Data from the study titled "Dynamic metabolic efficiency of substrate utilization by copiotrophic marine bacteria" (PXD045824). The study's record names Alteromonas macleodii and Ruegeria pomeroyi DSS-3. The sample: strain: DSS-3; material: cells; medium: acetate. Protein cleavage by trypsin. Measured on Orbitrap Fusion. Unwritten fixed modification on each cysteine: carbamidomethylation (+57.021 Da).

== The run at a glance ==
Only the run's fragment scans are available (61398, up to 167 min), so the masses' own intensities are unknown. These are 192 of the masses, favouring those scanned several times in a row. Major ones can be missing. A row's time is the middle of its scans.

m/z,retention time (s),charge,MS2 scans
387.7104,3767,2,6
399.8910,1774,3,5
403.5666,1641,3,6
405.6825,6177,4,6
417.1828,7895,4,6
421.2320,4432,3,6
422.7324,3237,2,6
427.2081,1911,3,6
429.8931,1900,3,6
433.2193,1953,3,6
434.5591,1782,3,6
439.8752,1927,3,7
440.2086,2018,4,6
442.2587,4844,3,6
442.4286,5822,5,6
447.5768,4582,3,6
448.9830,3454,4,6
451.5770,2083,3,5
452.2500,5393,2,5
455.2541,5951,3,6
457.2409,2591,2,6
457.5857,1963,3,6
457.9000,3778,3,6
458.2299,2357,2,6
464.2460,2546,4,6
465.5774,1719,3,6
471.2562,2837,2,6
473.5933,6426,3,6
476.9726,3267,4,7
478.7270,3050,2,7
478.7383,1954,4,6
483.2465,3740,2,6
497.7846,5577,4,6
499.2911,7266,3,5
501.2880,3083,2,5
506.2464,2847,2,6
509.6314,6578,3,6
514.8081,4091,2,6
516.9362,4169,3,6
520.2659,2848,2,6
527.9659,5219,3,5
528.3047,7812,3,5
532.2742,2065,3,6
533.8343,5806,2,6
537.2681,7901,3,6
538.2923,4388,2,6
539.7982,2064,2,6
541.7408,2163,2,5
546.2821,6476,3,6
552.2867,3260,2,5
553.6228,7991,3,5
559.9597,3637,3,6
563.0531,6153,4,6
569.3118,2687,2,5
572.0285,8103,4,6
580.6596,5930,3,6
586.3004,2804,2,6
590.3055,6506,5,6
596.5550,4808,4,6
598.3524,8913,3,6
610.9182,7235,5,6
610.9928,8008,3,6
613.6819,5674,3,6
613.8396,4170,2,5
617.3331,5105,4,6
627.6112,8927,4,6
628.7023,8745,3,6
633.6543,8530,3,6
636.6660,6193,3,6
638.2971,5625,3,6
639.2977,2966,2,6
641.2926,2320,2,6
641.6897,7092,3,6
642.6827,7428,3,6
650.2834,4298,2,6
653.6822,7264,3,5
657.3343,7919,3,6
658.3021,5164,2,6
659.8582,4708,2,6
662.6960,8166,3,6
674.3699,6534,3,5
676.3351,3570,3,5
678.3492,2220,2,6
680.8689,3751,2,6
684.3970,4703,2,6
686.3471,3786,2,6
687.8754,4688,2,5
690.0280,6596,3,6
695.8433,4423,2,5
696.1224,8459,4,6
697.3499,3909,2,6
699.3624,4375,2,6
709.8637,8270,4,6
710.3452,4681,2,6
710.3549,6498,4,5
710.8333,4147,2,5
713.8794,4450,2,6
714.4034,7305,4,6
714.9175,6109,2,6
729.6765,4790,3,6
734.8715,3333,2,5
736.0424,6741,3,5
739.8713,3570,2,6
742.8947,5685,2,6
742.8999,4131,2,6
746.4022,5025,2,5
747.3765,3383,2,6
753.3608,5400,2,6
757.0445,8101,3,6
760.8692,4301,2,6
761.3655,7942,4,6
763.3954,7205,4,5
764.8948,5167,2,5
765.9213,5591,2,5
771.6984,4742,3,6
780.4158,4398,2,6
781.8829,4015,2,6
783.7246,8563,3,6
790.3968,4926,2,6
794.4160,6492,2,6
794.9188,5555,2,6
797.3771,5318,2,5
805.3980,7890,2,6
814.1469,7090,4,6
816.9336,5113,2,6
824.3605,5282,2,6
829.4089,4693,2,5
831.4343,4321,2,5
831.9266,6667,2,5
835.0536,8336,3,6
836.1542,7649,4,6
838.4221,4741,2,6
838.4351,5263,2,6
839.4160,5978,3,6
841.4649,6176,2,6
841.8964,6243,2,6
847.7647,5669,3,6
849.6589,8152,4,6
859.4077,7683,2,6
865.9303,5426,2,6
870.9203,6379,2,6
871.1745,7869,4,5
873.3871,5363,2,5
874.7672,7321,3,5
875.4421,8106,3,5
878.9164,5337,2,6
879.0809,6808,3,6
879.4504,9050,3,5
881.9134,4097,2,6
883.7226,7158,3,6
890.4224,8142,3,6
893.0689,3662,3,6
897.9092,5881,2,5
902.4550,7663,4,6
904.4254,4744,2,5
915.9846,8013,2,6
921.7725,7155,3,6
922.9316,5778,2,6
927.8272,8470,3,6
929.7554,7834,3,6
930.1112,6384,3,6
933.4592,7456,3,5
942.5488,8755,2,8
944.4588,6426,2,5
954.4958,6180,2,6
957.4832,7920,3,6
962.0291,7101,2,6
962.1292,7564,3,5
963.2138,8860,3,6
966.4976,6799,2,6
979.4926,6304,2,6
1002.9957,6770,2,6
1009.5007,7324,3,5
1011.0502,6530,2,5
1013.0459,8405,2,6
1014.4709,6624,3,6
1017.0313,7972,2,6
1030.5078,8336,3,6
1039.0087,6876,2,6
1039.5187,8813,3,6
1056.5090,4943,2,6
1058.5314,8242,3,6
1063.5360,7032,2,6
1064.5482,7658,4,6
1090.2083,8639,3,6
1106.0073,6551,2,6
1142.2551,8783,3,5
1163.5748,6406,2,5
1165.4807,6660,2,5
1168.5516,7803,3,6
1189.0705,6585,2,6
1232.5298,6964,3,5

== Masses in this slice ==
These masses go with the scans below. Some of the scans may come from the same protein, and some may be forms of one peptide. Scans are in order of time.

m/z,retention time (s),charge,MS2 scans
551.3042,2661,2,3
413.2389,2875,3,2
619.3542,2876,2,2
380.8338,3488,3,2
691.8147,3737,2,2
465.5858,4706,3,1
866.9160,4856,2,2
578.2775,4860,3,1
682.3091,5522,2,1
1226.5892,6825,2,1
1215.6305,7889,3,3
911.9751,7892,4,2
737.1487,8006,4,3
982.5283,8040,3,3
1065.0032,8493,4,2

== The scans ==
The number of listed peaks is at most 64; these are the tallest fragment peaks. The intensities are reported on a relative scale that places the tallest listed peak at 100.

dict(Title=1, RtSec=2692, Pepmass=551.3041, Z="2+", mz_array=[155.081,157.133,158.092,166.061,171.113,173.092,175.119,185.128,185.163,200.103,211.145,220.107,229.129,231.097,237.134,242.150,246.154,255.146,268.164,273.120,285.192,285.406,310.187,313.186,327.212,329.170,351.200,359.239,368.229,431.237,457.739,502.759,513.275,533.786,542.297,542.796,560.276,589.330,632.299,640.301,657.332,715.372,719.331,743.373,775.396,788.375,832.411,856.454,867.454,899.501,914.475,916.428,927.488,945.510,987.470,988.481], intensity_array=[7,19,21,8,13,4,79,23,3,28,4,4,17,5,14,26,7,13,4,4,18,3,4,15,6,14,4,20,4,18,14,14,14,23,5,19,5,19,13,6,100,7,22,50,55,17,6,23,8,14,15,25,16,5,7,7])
Annotation:
175.119 → y1
246.154 → y2
359.239 → y3
589.330 → y5
775.396 → y7
171.113 → b2
327.212 → b3
513.275 → b5
743.373 → b7
856.454 → b8
927.488 → b9
158.092 → y1-NH3
229.129 → y2-NH3
914.475 → y8-NH3
457.739 → y8-NH3++
310.187 → b3-NH3
715.372 → a7
542.297 → precursor-H2O++
542.796 → precursor-NH3++
231.097 → internal ET
Putative peptide: GLRGETELAR, 99%
Source protein: Peptidoglycan binding domain protein (SPO1354, Q5LTQ9)
Probably co-isolated: LAGAMPEGQAR [z=2] - b2 185.128, b3 242.150, b4 313.186, y4 431.237, y5 560.276, y6 657.332, y7 788.375, y9 916.428, y10 987.470

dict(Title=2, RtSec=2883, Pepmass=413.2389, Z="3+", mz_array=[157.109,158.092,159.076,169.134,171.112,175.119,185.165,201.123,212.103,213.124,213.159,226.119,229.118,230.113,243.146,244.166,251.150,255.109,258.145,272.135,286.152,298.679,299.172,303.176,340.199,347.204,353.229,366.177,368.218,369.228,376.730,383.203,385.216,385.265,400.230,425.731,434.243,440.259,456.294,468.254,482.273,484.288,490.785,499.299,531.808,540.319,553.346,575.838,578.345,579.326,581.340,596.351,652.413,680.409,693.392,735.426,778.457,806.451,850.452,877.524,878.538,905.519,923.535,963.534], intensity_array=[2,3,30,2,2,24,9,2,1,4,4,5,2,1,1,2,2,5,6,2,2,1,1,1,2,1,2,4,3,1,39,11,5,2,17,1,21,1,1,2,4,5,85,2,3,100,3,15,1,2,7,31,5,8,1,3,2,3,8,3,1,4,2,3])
Annotation:
175.119 → y1
303.176 → y2
400.230 → y3
499.299 → y4
596.351 → y5
298.679 → y5++
376.730 → y6++
434.243 → y7++
490.785 → y8++
540.319 → y9++
575.838 → y10++
159.076 → b2
258.145 → b3
157.109 → y1-H2O
158.092 → y1-NH3
286.152 → y2-NH3
383.203 → y3-NH3
482.273 → y4-NH3
579.326 → y5-NH3
735.426 → y6-NH3
368.218 → y6-NH3++
850.452 → y7-NH3
425.731 → y7-NH3++
963.534 → y8-NH3
531.808 → y9-NH3++
171.112 → internal AV
185.165 → internal VL-CO
201.123 → internal LD-CO
213.159 → internal VL
226.119 → internal PQ
229.118 → internal LD
272.135 → internal DR
353.229 → internal RPV
468.254 → internal DRPV
484.288 → internal VLDR
Putative peptide: SAVLDRPVPQR, 99%
Source protein: Metal-dependent carboxypeptidase (SPO2053, Q5LRS2)

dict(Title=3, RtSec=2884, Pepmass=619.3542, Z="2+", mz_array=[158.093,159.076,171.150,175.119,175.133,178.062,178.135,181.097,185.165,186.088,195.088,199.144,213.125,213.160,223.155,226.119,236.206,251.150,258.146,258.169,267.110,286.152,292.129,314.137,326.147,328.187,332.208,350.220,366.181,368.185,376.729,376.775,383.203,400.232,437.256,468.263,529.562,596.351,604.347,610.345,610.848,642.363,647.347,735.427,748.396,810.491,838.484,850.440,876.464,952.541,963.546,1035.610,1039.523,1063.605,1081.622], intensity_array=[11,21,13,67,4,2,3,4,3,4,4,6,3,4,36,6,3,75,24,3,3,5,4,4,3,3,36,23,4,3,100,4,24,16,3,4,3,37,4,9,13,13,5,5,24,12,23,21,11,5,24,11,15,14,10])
Same neutral mass as scan 2, at another charge and at about the same time. Shared peaks include that scan's b2, b3, y1, y3, y5 and y6++.
Annotation:
175.119 → y1
400.232 → y3
596.351 → y5
376.729 → y6++
159.076 → b2
258.146 → b3
642.363 → b6
838.484 → b8
468.263 → b9++
1063.605 → b10
158.093 → y1-NH3
286.152 → y2-NH3
383.203 → y3-NH3
735.427 → y6-NH3
850.440 → y7-NH3
963.546 → y8-NH3
610.345 → precursor-H2O++
610.848 → precursor-NH3++
185.165 → internal VL-CO
213.160 → internal VL
226.119 → internal PQ
328.187 → internal VLD
Putative peptide: SAVLDRPVPQR, 99%
Source protein: Metal-dependent carboxypeptidase (SPO2053, Q5LRS2)

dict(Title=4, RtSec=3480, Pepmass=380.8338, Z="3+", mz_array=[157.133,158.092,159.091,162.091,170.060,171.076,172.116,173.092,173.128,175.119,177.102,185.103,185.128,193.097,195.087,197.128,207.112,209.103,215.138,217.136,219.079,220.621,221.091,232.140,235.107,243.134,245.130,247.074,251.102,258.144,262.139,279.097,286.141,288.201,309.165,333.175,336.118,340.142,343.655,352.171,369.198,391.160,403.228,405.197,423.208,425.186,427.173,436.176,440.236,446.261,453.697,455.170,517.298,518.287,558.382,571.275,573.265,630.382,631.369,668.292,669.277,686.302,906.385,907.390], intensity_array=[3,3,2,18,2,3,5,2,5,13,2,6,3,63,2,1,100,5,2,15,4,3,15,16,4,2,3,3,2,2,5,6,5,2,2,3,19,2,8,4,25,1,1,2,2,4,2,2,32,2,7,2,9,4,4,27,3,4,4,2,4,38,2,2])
Annotation:
175.119 → y1
232.140 → y2
369.198 → y3
185.103 → y3++
440.236 → y4
220.621 → y4++
571.275 → y5
286.141 → y5++
686.302 → y6
343.655 → y6++
425.186 → y7++
906.385 → y8
453.697 → y8++
235.107 → b2
158.092 → y1-NH3
352.171 → y3-NH3
423.208 → y4-NH3
668.292 → y6-H2O
669.277 → y6-NH3
207.112 → a2
193.097 → internal GY-CO
195.087 → internal HG
209.103 → internal AH
219.079 → internal DM-CO
221.091 → internal GY
247.074 → internal DM
251.102 → internal YD-CO
279.097 → internal YD
336.118 → internal GYD
340.142 → internal MAH
455.170 → internal DMAH
907.390 → y8 13C
Putative peptide: SFGYDMAHGR, 99%
Source protein: Metal-dependent carboxypeptidase (SPO2053, Q5LRS2)

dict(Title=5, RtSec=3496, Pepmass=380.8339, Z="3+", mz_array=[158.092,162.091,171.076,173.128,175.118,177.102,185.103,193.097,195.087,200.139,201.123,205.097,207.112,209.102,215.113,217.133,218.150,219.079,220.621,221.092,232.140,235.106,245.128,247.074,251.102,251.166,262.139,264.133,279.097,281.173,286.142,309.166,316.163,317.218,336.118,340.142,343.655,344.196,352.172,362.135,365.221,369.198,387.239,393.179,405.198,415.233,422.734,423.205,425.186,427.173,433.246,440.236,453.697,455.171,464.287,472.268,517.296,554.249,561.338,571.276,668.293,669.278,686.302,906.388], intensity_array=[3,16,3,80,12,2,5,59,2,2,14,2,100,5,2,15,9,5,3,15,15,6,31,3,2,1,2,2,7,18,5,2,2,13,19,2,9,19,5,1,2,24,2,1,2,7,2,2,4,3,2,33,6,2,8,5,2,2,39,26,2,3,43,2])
Same precursor as scan 4 and at about the same time. Shared peaks include that scan's y4++, y5, y5++, y6, y6++, y7++, y8 and y8++.
Annotation:
175.118 → y1
232.140 → y2
369.198 → y3
185.103 → y3++
440.236 → y4
220.621 → y4++
571.276 → y5
286.142 → y5++
686.302 → y6
343.655 → y6++
425.186 → y7++
906.388 → y8
453.697 → y8++
235.106 → b2
158.092 → y1-NH3
215.113 → y2-NH3
352.172 → y3-NH3
423.205 → y4-NH3
554.249 → y5-NH3
668.293 → y6-H2O
669.278 → y6-NH3
207.112 → a2
264.133 → a3
177.102 → internal FG-CO
193.097 → internal GY-CO
195.087 → internal HG
205.097 → internal FG
209.102 → internal AH
219.079 → internal DM-CO
221.092 → internal GY
247.074 → internal DM
251.102 → internal YD-CO
279.097 → internal YD
336.118 → internal GYD
340.142 → internal MAH
455.171 → internal DMAH
Putative peptide: SFGYDMAHGR, 99%
Source protein: Metal-dependent carboxypeptidase (SPO2053, Q5LRS2)

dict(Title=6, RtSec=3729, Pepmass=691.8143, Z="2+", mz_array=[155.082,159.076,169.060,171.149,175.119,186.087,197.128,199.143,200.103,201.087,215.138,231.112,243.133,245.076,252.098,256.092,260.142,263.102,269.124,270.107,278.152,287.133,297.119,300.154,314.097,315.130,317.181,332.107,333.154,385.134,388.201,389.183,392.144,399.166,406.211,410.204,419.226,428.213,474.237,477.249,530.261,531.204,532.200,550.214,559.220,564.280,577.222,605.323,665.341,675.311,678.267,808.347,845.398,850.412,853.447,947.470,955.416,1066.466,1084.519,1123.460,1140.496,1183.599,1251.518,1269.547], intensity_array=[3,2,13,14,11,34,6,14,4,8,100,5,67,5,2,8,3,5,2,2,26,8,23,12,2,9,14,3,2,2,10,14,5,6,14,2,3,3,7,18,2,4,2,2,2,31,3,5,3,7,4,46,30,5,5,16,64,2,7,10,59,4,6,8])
Annotation:
278.152 → y2
406.211 → y3
477.249 → y4
564.280 → y5
808.347 → y7
955.416 → y8
1140.496 → y10
1269.547 → y11
243.133 → b2
300.154 → b3
428.213 → b4
260.142 → y2-H2O
388.201 → y3-H2O
389.183 → y3-NH3
675.311 → y6-H2O
1123.460 → y10-NH3
1251.518 → y11-H2O
410.204 → b4-H2O
215.138 → a2
159.076 → internal SA
186.087 → internal GQ
200.103 → internal AQ
245.076 → internal DE
263.102 → internal FD
269.124 → internal SAQ-H2O
287.133 → internal SAQ
297.119 → internal EGQ-H2O
314.097 → internal DES-H2O
315.130 → internal EGQ
332.107 → internal DES
333.154 → internal GQF
392.144 → internal FDE
Putative peptide: LEGQFDESAQMK, 99%
Source protein: Metal-dependent carboxypeptidase (SPO2053, Q5LRS2)

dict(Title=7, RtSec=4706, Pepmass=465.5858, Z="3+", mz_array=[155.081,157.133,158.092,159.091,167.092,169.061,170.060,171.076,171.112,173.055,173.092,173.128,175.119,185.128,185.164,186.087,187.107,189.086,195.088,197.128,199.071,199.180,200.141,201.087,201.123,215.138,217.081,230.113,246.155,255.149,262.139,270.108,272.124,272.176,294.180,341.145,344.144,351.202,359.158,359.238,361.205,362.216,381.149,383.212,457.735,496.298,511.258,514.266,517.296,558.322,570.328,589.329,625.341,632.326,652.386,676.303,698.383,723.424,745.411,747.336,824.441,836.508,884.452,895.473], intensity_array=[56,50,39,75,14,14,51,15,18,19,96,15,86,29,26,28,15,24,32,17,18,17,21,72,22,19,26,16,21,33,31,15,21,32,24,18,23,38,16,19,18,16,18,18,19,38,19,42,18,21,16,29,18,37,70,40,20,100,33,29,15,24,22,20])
Annotation:
175.119 → y1
246.155 → y2
383.212 → y3
496.298 → y4
652.386 → y6
723.424 → y7
362.216 → y7++
836.508 → y8
201.087 → b2
158.092 → y1-NH3
173.092 → a2
230.113 → internal SAA
359.158 → internal ESAA
Putative peptide: AEESAAIAGVLHAR, 99%
Source protein: Metal-dependent carboxypeptidase (SPO2053, Q5LRS2)

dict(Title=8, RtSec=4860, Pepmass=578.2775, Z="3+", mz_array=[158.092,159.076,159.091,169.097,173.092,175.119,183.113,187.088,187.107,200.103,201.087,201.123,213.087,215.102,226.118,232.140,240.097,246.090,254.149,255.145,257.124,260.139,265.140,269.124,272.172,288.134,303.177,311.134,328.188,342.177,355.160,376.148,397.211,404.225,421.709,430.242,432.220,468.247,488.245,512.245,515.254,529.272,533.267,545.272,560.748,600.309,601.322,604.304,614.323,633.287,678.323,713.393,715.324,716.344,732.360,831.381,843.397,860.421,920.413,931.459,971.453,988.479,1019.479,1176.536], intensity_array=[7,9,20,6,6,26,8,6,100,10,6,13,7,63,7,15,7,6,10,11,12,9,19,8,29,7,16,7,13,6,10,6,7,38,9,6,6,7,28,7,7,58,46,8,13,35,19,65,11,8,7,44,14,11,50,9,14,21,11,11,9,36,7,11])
Annotation:
175.119 → y1
232.140 → y2
303.177 → y3
404.225 → y4
533.267 → y5
604.304 → y6
732.360 → y7
860.421 → y8
931.459 → y9
988.479 → y10
1176.536 → y12
215.102 → b2
328.188 → b3
158.092 → y1-NH3
515.254 → y5-H2O
843.397 → y8-NH3
421.709 → y8-H2O++
971.453 → y10-NH3
397.211 → b4-H2O
468.247 → b5-H2O
187.107 → a2
159.076 → internal SA
173.092 → internal TA
183.113 → internal LS-H2O
200.103 → internal AQ
201.087 → internal AE
201.123 → internal LS
246.090 → internal GMG
257.124 → internal QQ
Putative peptide: DVLSAAGMGAQQAETAGR, 90%
Source protein: Peptidoglycan binding domain protein (SPO1354, Q5LTQ9)

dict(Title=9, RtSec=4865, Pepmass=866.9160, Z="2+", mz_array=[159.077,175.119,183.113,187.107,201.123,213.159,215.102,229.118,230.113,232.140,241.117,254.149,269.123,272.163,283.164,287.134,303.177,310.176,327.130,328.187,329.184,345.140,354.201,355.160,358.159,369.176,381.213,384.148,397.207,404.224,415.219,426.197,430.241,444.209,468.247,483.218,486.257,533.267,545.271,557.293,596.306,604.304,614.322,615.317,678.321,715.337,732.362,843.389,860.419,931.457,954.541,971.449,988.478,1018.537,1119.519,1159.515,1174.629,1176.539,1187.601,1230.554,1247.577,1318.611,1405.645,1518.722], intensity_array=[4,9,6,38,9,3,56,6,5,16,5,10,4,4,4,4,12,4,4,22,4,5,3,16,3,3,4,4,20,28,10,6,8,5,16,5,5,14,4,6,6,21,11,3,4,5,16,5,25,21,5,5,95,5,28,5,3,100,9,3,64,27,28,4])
The same neutral mass as scan 8, at another charge and at about the same time. Recurring here: that scan's y4, y5, y6, y7, y8, y9, y10 and y12.
Annotation:
175.119 → y1
232.140 → y2
303.177 → y3
404.224 → y4
533.267 → y5
604.304 → y6
732.362 → y7
860.419 → y8
931.457 → y9
988.478 → y10
1119.519 → y11
1176.539 → y12
1247.577 → y13
1318.611 → y14
1405.645 → y15
1518.722 → y16
215.102 → b2
328.187 → b3
415.219 → b4
486.257 → b5
557.293 → b6
715.337 → y7-NH3
843.389 → y8-NH3
971.449 → y10-NH3
1159.515 → y12-NH3
1230.554 → y13-NH3
310.176 → b3-H2O
397.207 → b4-H2O
468.247 → b5-H2O
596.306 → b7-H2O
187.107 → a2
159.077 → internal SA
183.113 → internal LS-H2O
201.123 → internal LS
213.159 → internal VL
230.113 → internal SAA
287.134 → internal SAAG
Putative peptide: DVLSAAGMGAQQAETAGR, 99%
Source protein: Peptidoglycan binding domain protein (SPO1354, Q5LTQ9)
Probably co-isolated: VEEAEGVNLITM[Oxidation]PGTR [z=2] - b2 229.118, b3 358.159, y4 430.241, y6 678.321, y9 1018.537, y11 1174.629

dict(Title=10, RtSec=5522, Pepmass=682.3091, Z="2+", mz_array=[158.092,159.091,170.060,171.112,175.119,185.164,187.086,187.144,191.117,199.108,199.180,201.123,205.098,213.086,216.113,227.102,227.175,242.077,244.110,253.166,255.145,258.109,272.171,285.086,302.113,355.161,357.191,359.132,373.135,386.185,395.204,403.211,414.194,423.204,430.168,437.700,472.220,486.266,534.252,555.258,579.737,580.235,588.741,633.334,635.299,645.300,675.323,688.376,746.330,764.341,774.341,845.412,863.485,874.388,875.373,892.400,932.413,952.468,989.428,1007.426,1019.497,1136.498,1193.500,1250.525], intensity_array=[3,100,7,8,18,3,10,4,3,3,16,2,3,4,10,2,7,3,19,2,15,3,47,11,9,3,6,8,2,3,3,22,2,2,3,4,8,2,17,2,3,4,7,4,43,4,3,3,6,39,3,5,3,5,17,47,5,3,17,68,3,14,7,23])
Annotation:
175.119 → y1
272.171 → y2
403.211 → y3
534.252 → y4
635.299 → y5
764.341 → y6
892.400 → y7
1007.426 → y8
1193.500 → y9
1250.525 → y10
171.112 → b2
357.191 → b3
472.220 → b4
158.092 → y1-NH3
255.145 → y2-NH3
386.185 → y3-NH3
746.330 → y6-H2O
874.388 → y7-H2O
875.373 → y7-NH3
437.700 → y7-H2O++
588.741 → y9-NH3++
216.113 → internal GW-CO
244.110 → internal GW
258.109 → internal QE
302.113 → internal WD
359.132 → internal GWD
373.135 → internal DQE
430.168 → internal WDQ
159.091 → Imm-W
Putative peptide: LGWDQETMMPR, 99%
Source protein: Metal-dependent carboxypeptidase (SPO2053, Q5LRS2)

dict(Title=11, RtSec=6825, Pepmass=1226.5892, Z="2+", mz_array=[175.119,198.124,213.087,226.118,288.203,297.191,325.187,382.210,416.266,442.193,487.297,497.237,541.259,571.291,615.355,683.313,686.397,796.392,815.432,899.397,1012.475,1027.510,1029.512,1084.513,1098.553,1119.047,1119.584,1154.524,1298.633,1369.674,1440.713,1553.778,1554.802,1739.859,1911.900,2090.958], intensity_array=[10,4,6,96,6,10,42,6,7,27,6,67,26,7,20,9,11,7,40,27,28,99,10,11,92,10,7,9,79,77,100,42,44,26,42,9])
Annotation:
175.119 → y1
288.203 → y2
416.266 → y3
487.297 → y4
615.355 → y6
686.397 → y7
815.432 → y8
1027.510 → y10
1098.553 → y11
1298.633 → y13
1369.674 → y14
1440.713 → y15
1553.778 → y16
1739.859 → y17
1911.900 → y19
442.193 → b4
541.259 → b5
899.397 → b8
1012.475 → b9
198.124 → internal PQ-CO
213.087 → internal DP
226.118 → internal PQ
325.187 → internal PQV
382.210 → internal PQVG
497.237 → internal PQVGD
683.313 → internal PQVGDW
Putative peptide: TDPQVGDWLAAAEAPDEAGAAQLR, 99%
Source protein: Metal-dependent carboxypeptidase (SPO2053, Q5LRS2)

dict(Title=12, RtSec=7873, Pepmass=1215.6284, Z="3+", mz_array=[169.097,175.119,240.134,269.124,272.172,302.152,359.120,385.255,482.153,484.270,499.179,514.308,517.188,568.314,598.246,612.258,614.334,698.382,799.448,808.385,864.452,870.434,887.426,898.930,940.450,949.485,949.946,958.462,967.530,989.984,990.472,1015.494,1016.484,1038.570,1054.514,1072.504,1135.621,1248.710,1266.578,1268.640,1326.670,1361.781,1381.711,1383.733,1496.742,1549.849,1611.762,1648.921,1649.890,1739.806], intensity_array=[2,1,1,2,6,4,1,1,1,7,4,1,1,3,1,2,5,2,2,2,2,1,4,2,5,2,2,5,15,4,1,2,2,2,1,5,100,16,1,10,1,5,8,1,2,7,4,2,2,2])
Annotation:
175.119 → y1
272.172 → y2
385.255 → y3
799.448 → y7
967.530 → y9
484.270 → y9++
1038.570 → y10
1135.621 → y11
568.314 → y11++
1248.710 → y12
1361.781 → y13
1549.849 → y15
1648.921 → y16
614.334 → b6
887.426 → b9
958.462 → b10
1015.494 → b11
1072.504 → b12
1268.640 → b14
1381.711 → b15
1496.742 → b16
1611.762 → b17
1739.806 → b18
940.450 → b10-H2O
1054.514 → b12-H2O
169.097 → internal PA
240.134 → internal APA
302.152 → internal GLM
359.120 → internal DDQ
Putative peptide: LGLMAQTGDAGGPVIDDQGTVVGMLLPAPATGQQLPR, 98%
Source protein: Peptidoglycan binding domain protein (SPO1354, Q5LTQ9)

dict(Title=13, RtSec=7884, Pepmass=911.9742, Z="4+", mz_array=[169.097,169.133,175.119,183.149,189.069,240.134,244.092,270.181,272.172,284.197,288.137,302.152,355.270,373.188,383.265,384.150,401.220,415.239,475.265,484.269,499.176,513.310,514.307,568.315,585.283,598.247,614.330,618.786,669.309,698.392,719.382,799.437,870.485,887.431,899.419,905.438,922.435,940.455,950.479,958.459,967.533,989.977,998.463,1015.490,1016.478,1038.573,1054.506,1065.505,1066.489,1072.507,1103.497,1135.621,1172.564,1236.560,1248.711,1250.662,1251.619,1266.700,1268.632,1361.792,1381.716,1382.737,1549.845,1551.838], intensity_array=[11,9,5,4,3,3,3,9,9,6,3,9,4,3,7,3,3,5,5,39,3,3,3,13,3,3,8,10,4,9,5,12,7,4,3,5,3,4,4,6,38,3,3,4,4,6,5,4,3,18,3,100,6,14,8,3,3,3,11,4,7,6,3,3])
Same neutral mass as scan 12, in a different charge state and at about the same time. The peaks in common include scan 12's y9, y9++, y10, y11, y11++, y12, y13 and y15.
Annotation:
175.119 → y1
272.172 → y2
513.310 → y4
698.392 → y6
799.437 → y7
870.485 → y8
967.533 → y9
484.269 → y9++
1038.573 → y10
1135.621 → y11
568.315 → y11++
1248.711 → y12
1361.792 → y13
1549.845 → y15
284.197 → b3
415.239 → b4
614.330 → b6
887.431 → b9
958.459 → b10
1015.490 → b11
1072.507 → b12
1268.632 → b14
1381.716 → b15
475.265 → y9-H2O++
940.455 → b10-H2O
998.463 → b11-NH3
1054.506 → b12-H2O
1251.619 → b14-NH3
169.097 → internal PA
189.069 → internal GM
240.134 → internal APA
244.092 → internal DQ
288.137 → internal VGM
302.152 → internal GLM
373.188 → internal GLMA
401.220 → internal VGML
Putative peptide: LGLMAQTGDAGGPVIDDQGTVVGMLLPAPATGQQLPR, 99%
Source protein: Peptidoglycan binding domain protein (SPO1354, Q5LTQ9)

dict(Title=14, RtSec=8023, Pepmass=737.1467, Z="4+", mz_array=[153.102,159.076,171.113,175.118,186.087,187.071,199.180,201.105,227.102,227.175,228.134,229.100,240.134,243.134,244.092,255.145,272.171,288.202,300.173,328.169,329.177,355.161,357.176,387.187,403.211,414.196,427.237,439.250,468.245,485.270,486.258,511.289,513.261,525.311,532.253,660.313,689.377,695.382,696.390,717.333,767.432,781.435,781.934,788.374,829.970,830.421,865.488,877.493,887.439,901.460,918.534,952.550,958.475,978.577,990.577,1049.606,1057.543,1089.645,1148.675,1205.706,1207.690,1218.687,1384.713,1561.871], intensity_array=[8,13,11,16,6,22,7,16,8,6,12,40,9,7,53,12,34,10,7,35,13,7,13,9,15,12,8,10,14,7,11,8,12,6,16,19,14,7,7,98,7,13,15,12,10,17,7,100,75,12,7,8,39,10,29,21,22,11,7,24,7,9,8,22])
Annotation:
175.118 → y1
272.171 → y2
403.211 → y3
532.253 → y4
660.313 → y5
717.333 → y6
830.421 → y7
887.439 → y8
958.475 → y9
1057.543 → y10
1384.713 → y13
187.071 → b2
244.092 → b3
357.176 → b4
414.196 → b5
513.261 → b6
952.550 → b10
1049.606 → b11
525.311 → b11++
689.377 → b14++
1561.871 → b16
781.435 → b16++
829.970 → b17++
255.145 → y2-NH3
159.076 → a2
485.270 → a6
171.113 → internal GL
186.087 → internal GQ
201.105 → internal PM-CO
227.102 → internal PE
228.134 → internal GLG
229.100 → internal PM
328.169 → internal PMV
355.161 → internal PEQ
427.237 → internal PMVV
781.934 → b16++ 13C
Putative peptide: DAGLGVAVLRPEQALAPMVVAGLGQEMPR, 99%
Source protein: Peptidoglycan binding domain protein (SPO1354, Q5LTQ9)

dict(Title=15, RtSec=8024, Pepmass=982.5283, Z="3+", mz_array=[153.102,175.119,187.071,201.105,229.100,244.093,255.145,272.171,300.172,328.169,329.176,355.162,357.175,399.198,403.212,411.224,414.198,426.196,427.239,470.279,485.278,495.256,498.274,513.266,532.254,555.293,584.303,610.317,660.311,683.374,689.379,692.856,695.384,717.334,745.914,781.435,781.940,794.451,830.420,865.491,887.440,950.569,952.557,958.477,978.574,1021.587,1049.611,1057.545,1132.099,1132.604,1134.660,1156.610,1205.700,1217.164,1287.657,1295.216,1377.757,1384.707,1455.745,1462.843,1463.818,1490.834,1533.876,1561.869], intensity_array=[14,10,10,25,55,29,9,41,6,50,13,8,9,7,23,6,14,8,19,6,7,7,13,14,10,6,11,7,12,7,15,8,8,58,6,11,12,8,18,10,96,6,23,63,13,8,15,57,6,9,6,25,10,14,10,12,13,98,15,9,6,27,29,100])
The same neutral mass as scan 14, at another charge and at about the same time. Shared peaks include scan 14's y4, y5, y6, y7, y8, y9, y10 and y13.
Annotation:
175.119 → y1
272.171 → y2
403.212 → y3
532.254 → y4
660.311 → y5
717.334 → y6
830.420 → y7
887.440 → y8
958.477 → y9
1057.545 → y10
1156.610 → y11
1287.657 → y12
1384.707 → y13
692.856 → y13++
1455.745 → y14
1132.099 → y21++
1217.164 → y23++
187.071 → b2
244.093 → b3
357.175 → b4
414.198 → b5
513.266 → b6
584.303 → b7
683.374 → b8
952.557 → b10
1049.611 → b11
1377.757 → b14
689.379 → b14++
1490.834 → b15
745.914 → b15++
1561.869 → b16
781.435 → b16++
255.145 → y2-NH3
495.256 → b6-H2O
1462.843 → a15
1533.876 → a16
201.105 → internal PM-CO
229.100 → internal PM
328.169 → internal PMV
355.162 → internal PEQ
426.196 → internal PEQA
427.239 → internal PMVV
498.274 → internal PMVVA
555.293 → internal PMVVAG
610.317 → internal PEQALA
781.940 → b16++ 13C
1132.604 → y21++ 13C
Putative peptide: DAGLGVAVLRPEQALAPMVVAGLGQEMPR, 99%
Source protein: Peptidoglycan binding domain protein (SPO1354, Q5LTQ9)

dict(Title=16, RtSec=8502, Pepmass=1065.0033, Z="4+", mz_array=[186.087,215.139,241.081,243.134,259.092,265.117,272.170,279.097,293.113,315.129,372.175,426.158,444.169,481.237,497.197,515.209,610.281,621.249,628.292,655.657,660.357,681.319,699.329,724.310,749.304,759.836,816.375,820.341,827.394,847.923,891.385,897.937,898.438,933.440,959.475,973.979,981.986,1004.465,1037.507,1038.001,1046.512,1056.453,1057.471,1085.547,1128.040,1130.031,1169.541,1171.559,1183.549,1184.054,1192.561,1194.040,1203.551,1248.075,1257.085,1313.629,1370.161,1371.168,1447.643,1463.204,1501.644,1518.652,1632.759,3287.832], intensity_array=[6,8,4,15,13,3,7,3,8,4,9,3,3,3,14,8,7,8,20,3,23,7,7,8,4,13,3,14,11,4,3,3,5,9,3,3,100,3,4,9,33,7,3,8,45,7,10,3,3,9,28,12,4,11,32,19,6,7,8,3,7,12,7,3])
Annotation:
272.170 → y2
660.357 → y5
897.937 → y16++
981.986 → y18++
1046.512 → y19++
1128.040 → y20++
1192.561 → y21++
1257.085 → y22++
1313.629 → y23++
1370.161 → y24++
1463.204 → y26++
259.092 → b2
444.169 → b4
515.209 → b5
628.292 → b6
699.329 → b7
827.394 → b8
1056.453 → b11
1169.541 → b12
1447.643 → b14
1518.652 → b15
1037.507 → y19-H2O++
1038.001 → y19-NH3++
1183.549 → y21-H2O++
1184.054 → y21-NH3++
1248.075 → y22-H2O++
241.081 → b2-H2O
426.158 → b4-H2O
497.197 → b5-H2O
610.281 → b6-H2O
681.319 → b7-H2O
1501.644 → b15-NH3
186.087 → internal GQ
215.139 → internal LE-CO
243.134 → internal LE
265.117 → internal EY-CO
279.097 → internal YD
293.113 → internal EY
315.129 → internal EGQ
372.175 → internal LEE
898.438 → y16++ 13C
Putative peptide: EEGQALAQGGDLYDALLEEYEPATSAAQIAETFDTMRPR, 99%
Source protein: Metal-dependent carboxypeptidase (SPO2053, Q5LRS2)

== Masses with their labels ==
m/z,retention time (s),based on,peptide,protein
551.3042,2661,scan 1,GLRGETELAR,Peptidoglycan binding domain protein (Q5LTQ9)
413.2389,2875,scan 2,SAVLDRPVPQR,Metal-dependent carboxypeptidase (Q5LRS2)
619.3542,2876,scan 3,SAVLDRPVPQR,Metal-dependent carboxypeptidase (Q5LRS2)
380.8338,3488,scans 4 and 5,SFGYDMAHGR,Metal-dependent carboxypeptidase (Q5LRS2)
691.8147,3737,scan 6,LEGQFDESAQMK,Metal-dependent carboxypeptidase (Q5LRS2)
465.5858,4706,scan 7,AEESAAIAGVLHAR,Metal-dependent carboxypeptidase (Q5LRS2)
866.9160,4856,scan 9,DVLSAAGMGAQQAETAGR,Peptidoglycan binding domain protein (Q5LTQ9)
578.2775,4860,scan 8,DVLSAAGMGAQQAETAGR,Peptidoglycan binding domain protein (Q5LTQ9)
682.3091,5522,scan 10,LGWDQETMMPR,Metal-dependent carboxypeptidase (Q5LRS2)
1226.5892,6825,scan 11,TDPQVGDWLAAAEAPDEAGAAQLR,Metal-dependent carboxypeptidase (Q5LRS2)
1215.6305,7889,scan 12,LGLMAQTGDAGGPVIDDQGTVVGMLLPAPATGQQLPR,Peptidoglycan binding domain protein (Q5LTQ9)
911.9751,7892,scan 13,LGLMAQTGDAGGPVIDDQGTVVGMLLPAPATGQQLPR,Peptidoglycan binding domain protein (Q5LTQ9)
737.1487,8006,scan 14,DAGLGVAVLRPEQALAPMVVAGLGQEMPR,Peptidoglycan binding domain protein (Q5LTQ9)
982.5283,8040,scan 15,DAGLGVAVLRPEQALAPMVVAGLGQEMPR,Peptidoglycan binding domain protein (Q5LTQ9)
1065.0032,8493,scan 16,EEGQALAQGGDLYDALLEEYEPATSAAQIAETFDTMRPR,Metal-dependent carboxypeptidase (Q5LRS2)

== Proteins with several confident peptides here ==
- Scans 1, 8, 9, 12, 13, 14 and 15: 4 peptides of Peptidoglycan binding domain protein (SPO1354, Q5LTQ9). These scans cover residues 483-511, 542-588 and 601-618 of its 639 residues.
- Scans 2, 3, 4, 5, 6, 7, 10, 11 and 16: 7 peptides of Metal-dependent carboxypeptidase (SPO2053, Q5LRS2). These scans cover residues 24-34, 41-54, 56-79, 135-173, 179-201 and 209-218 of its 489 residues.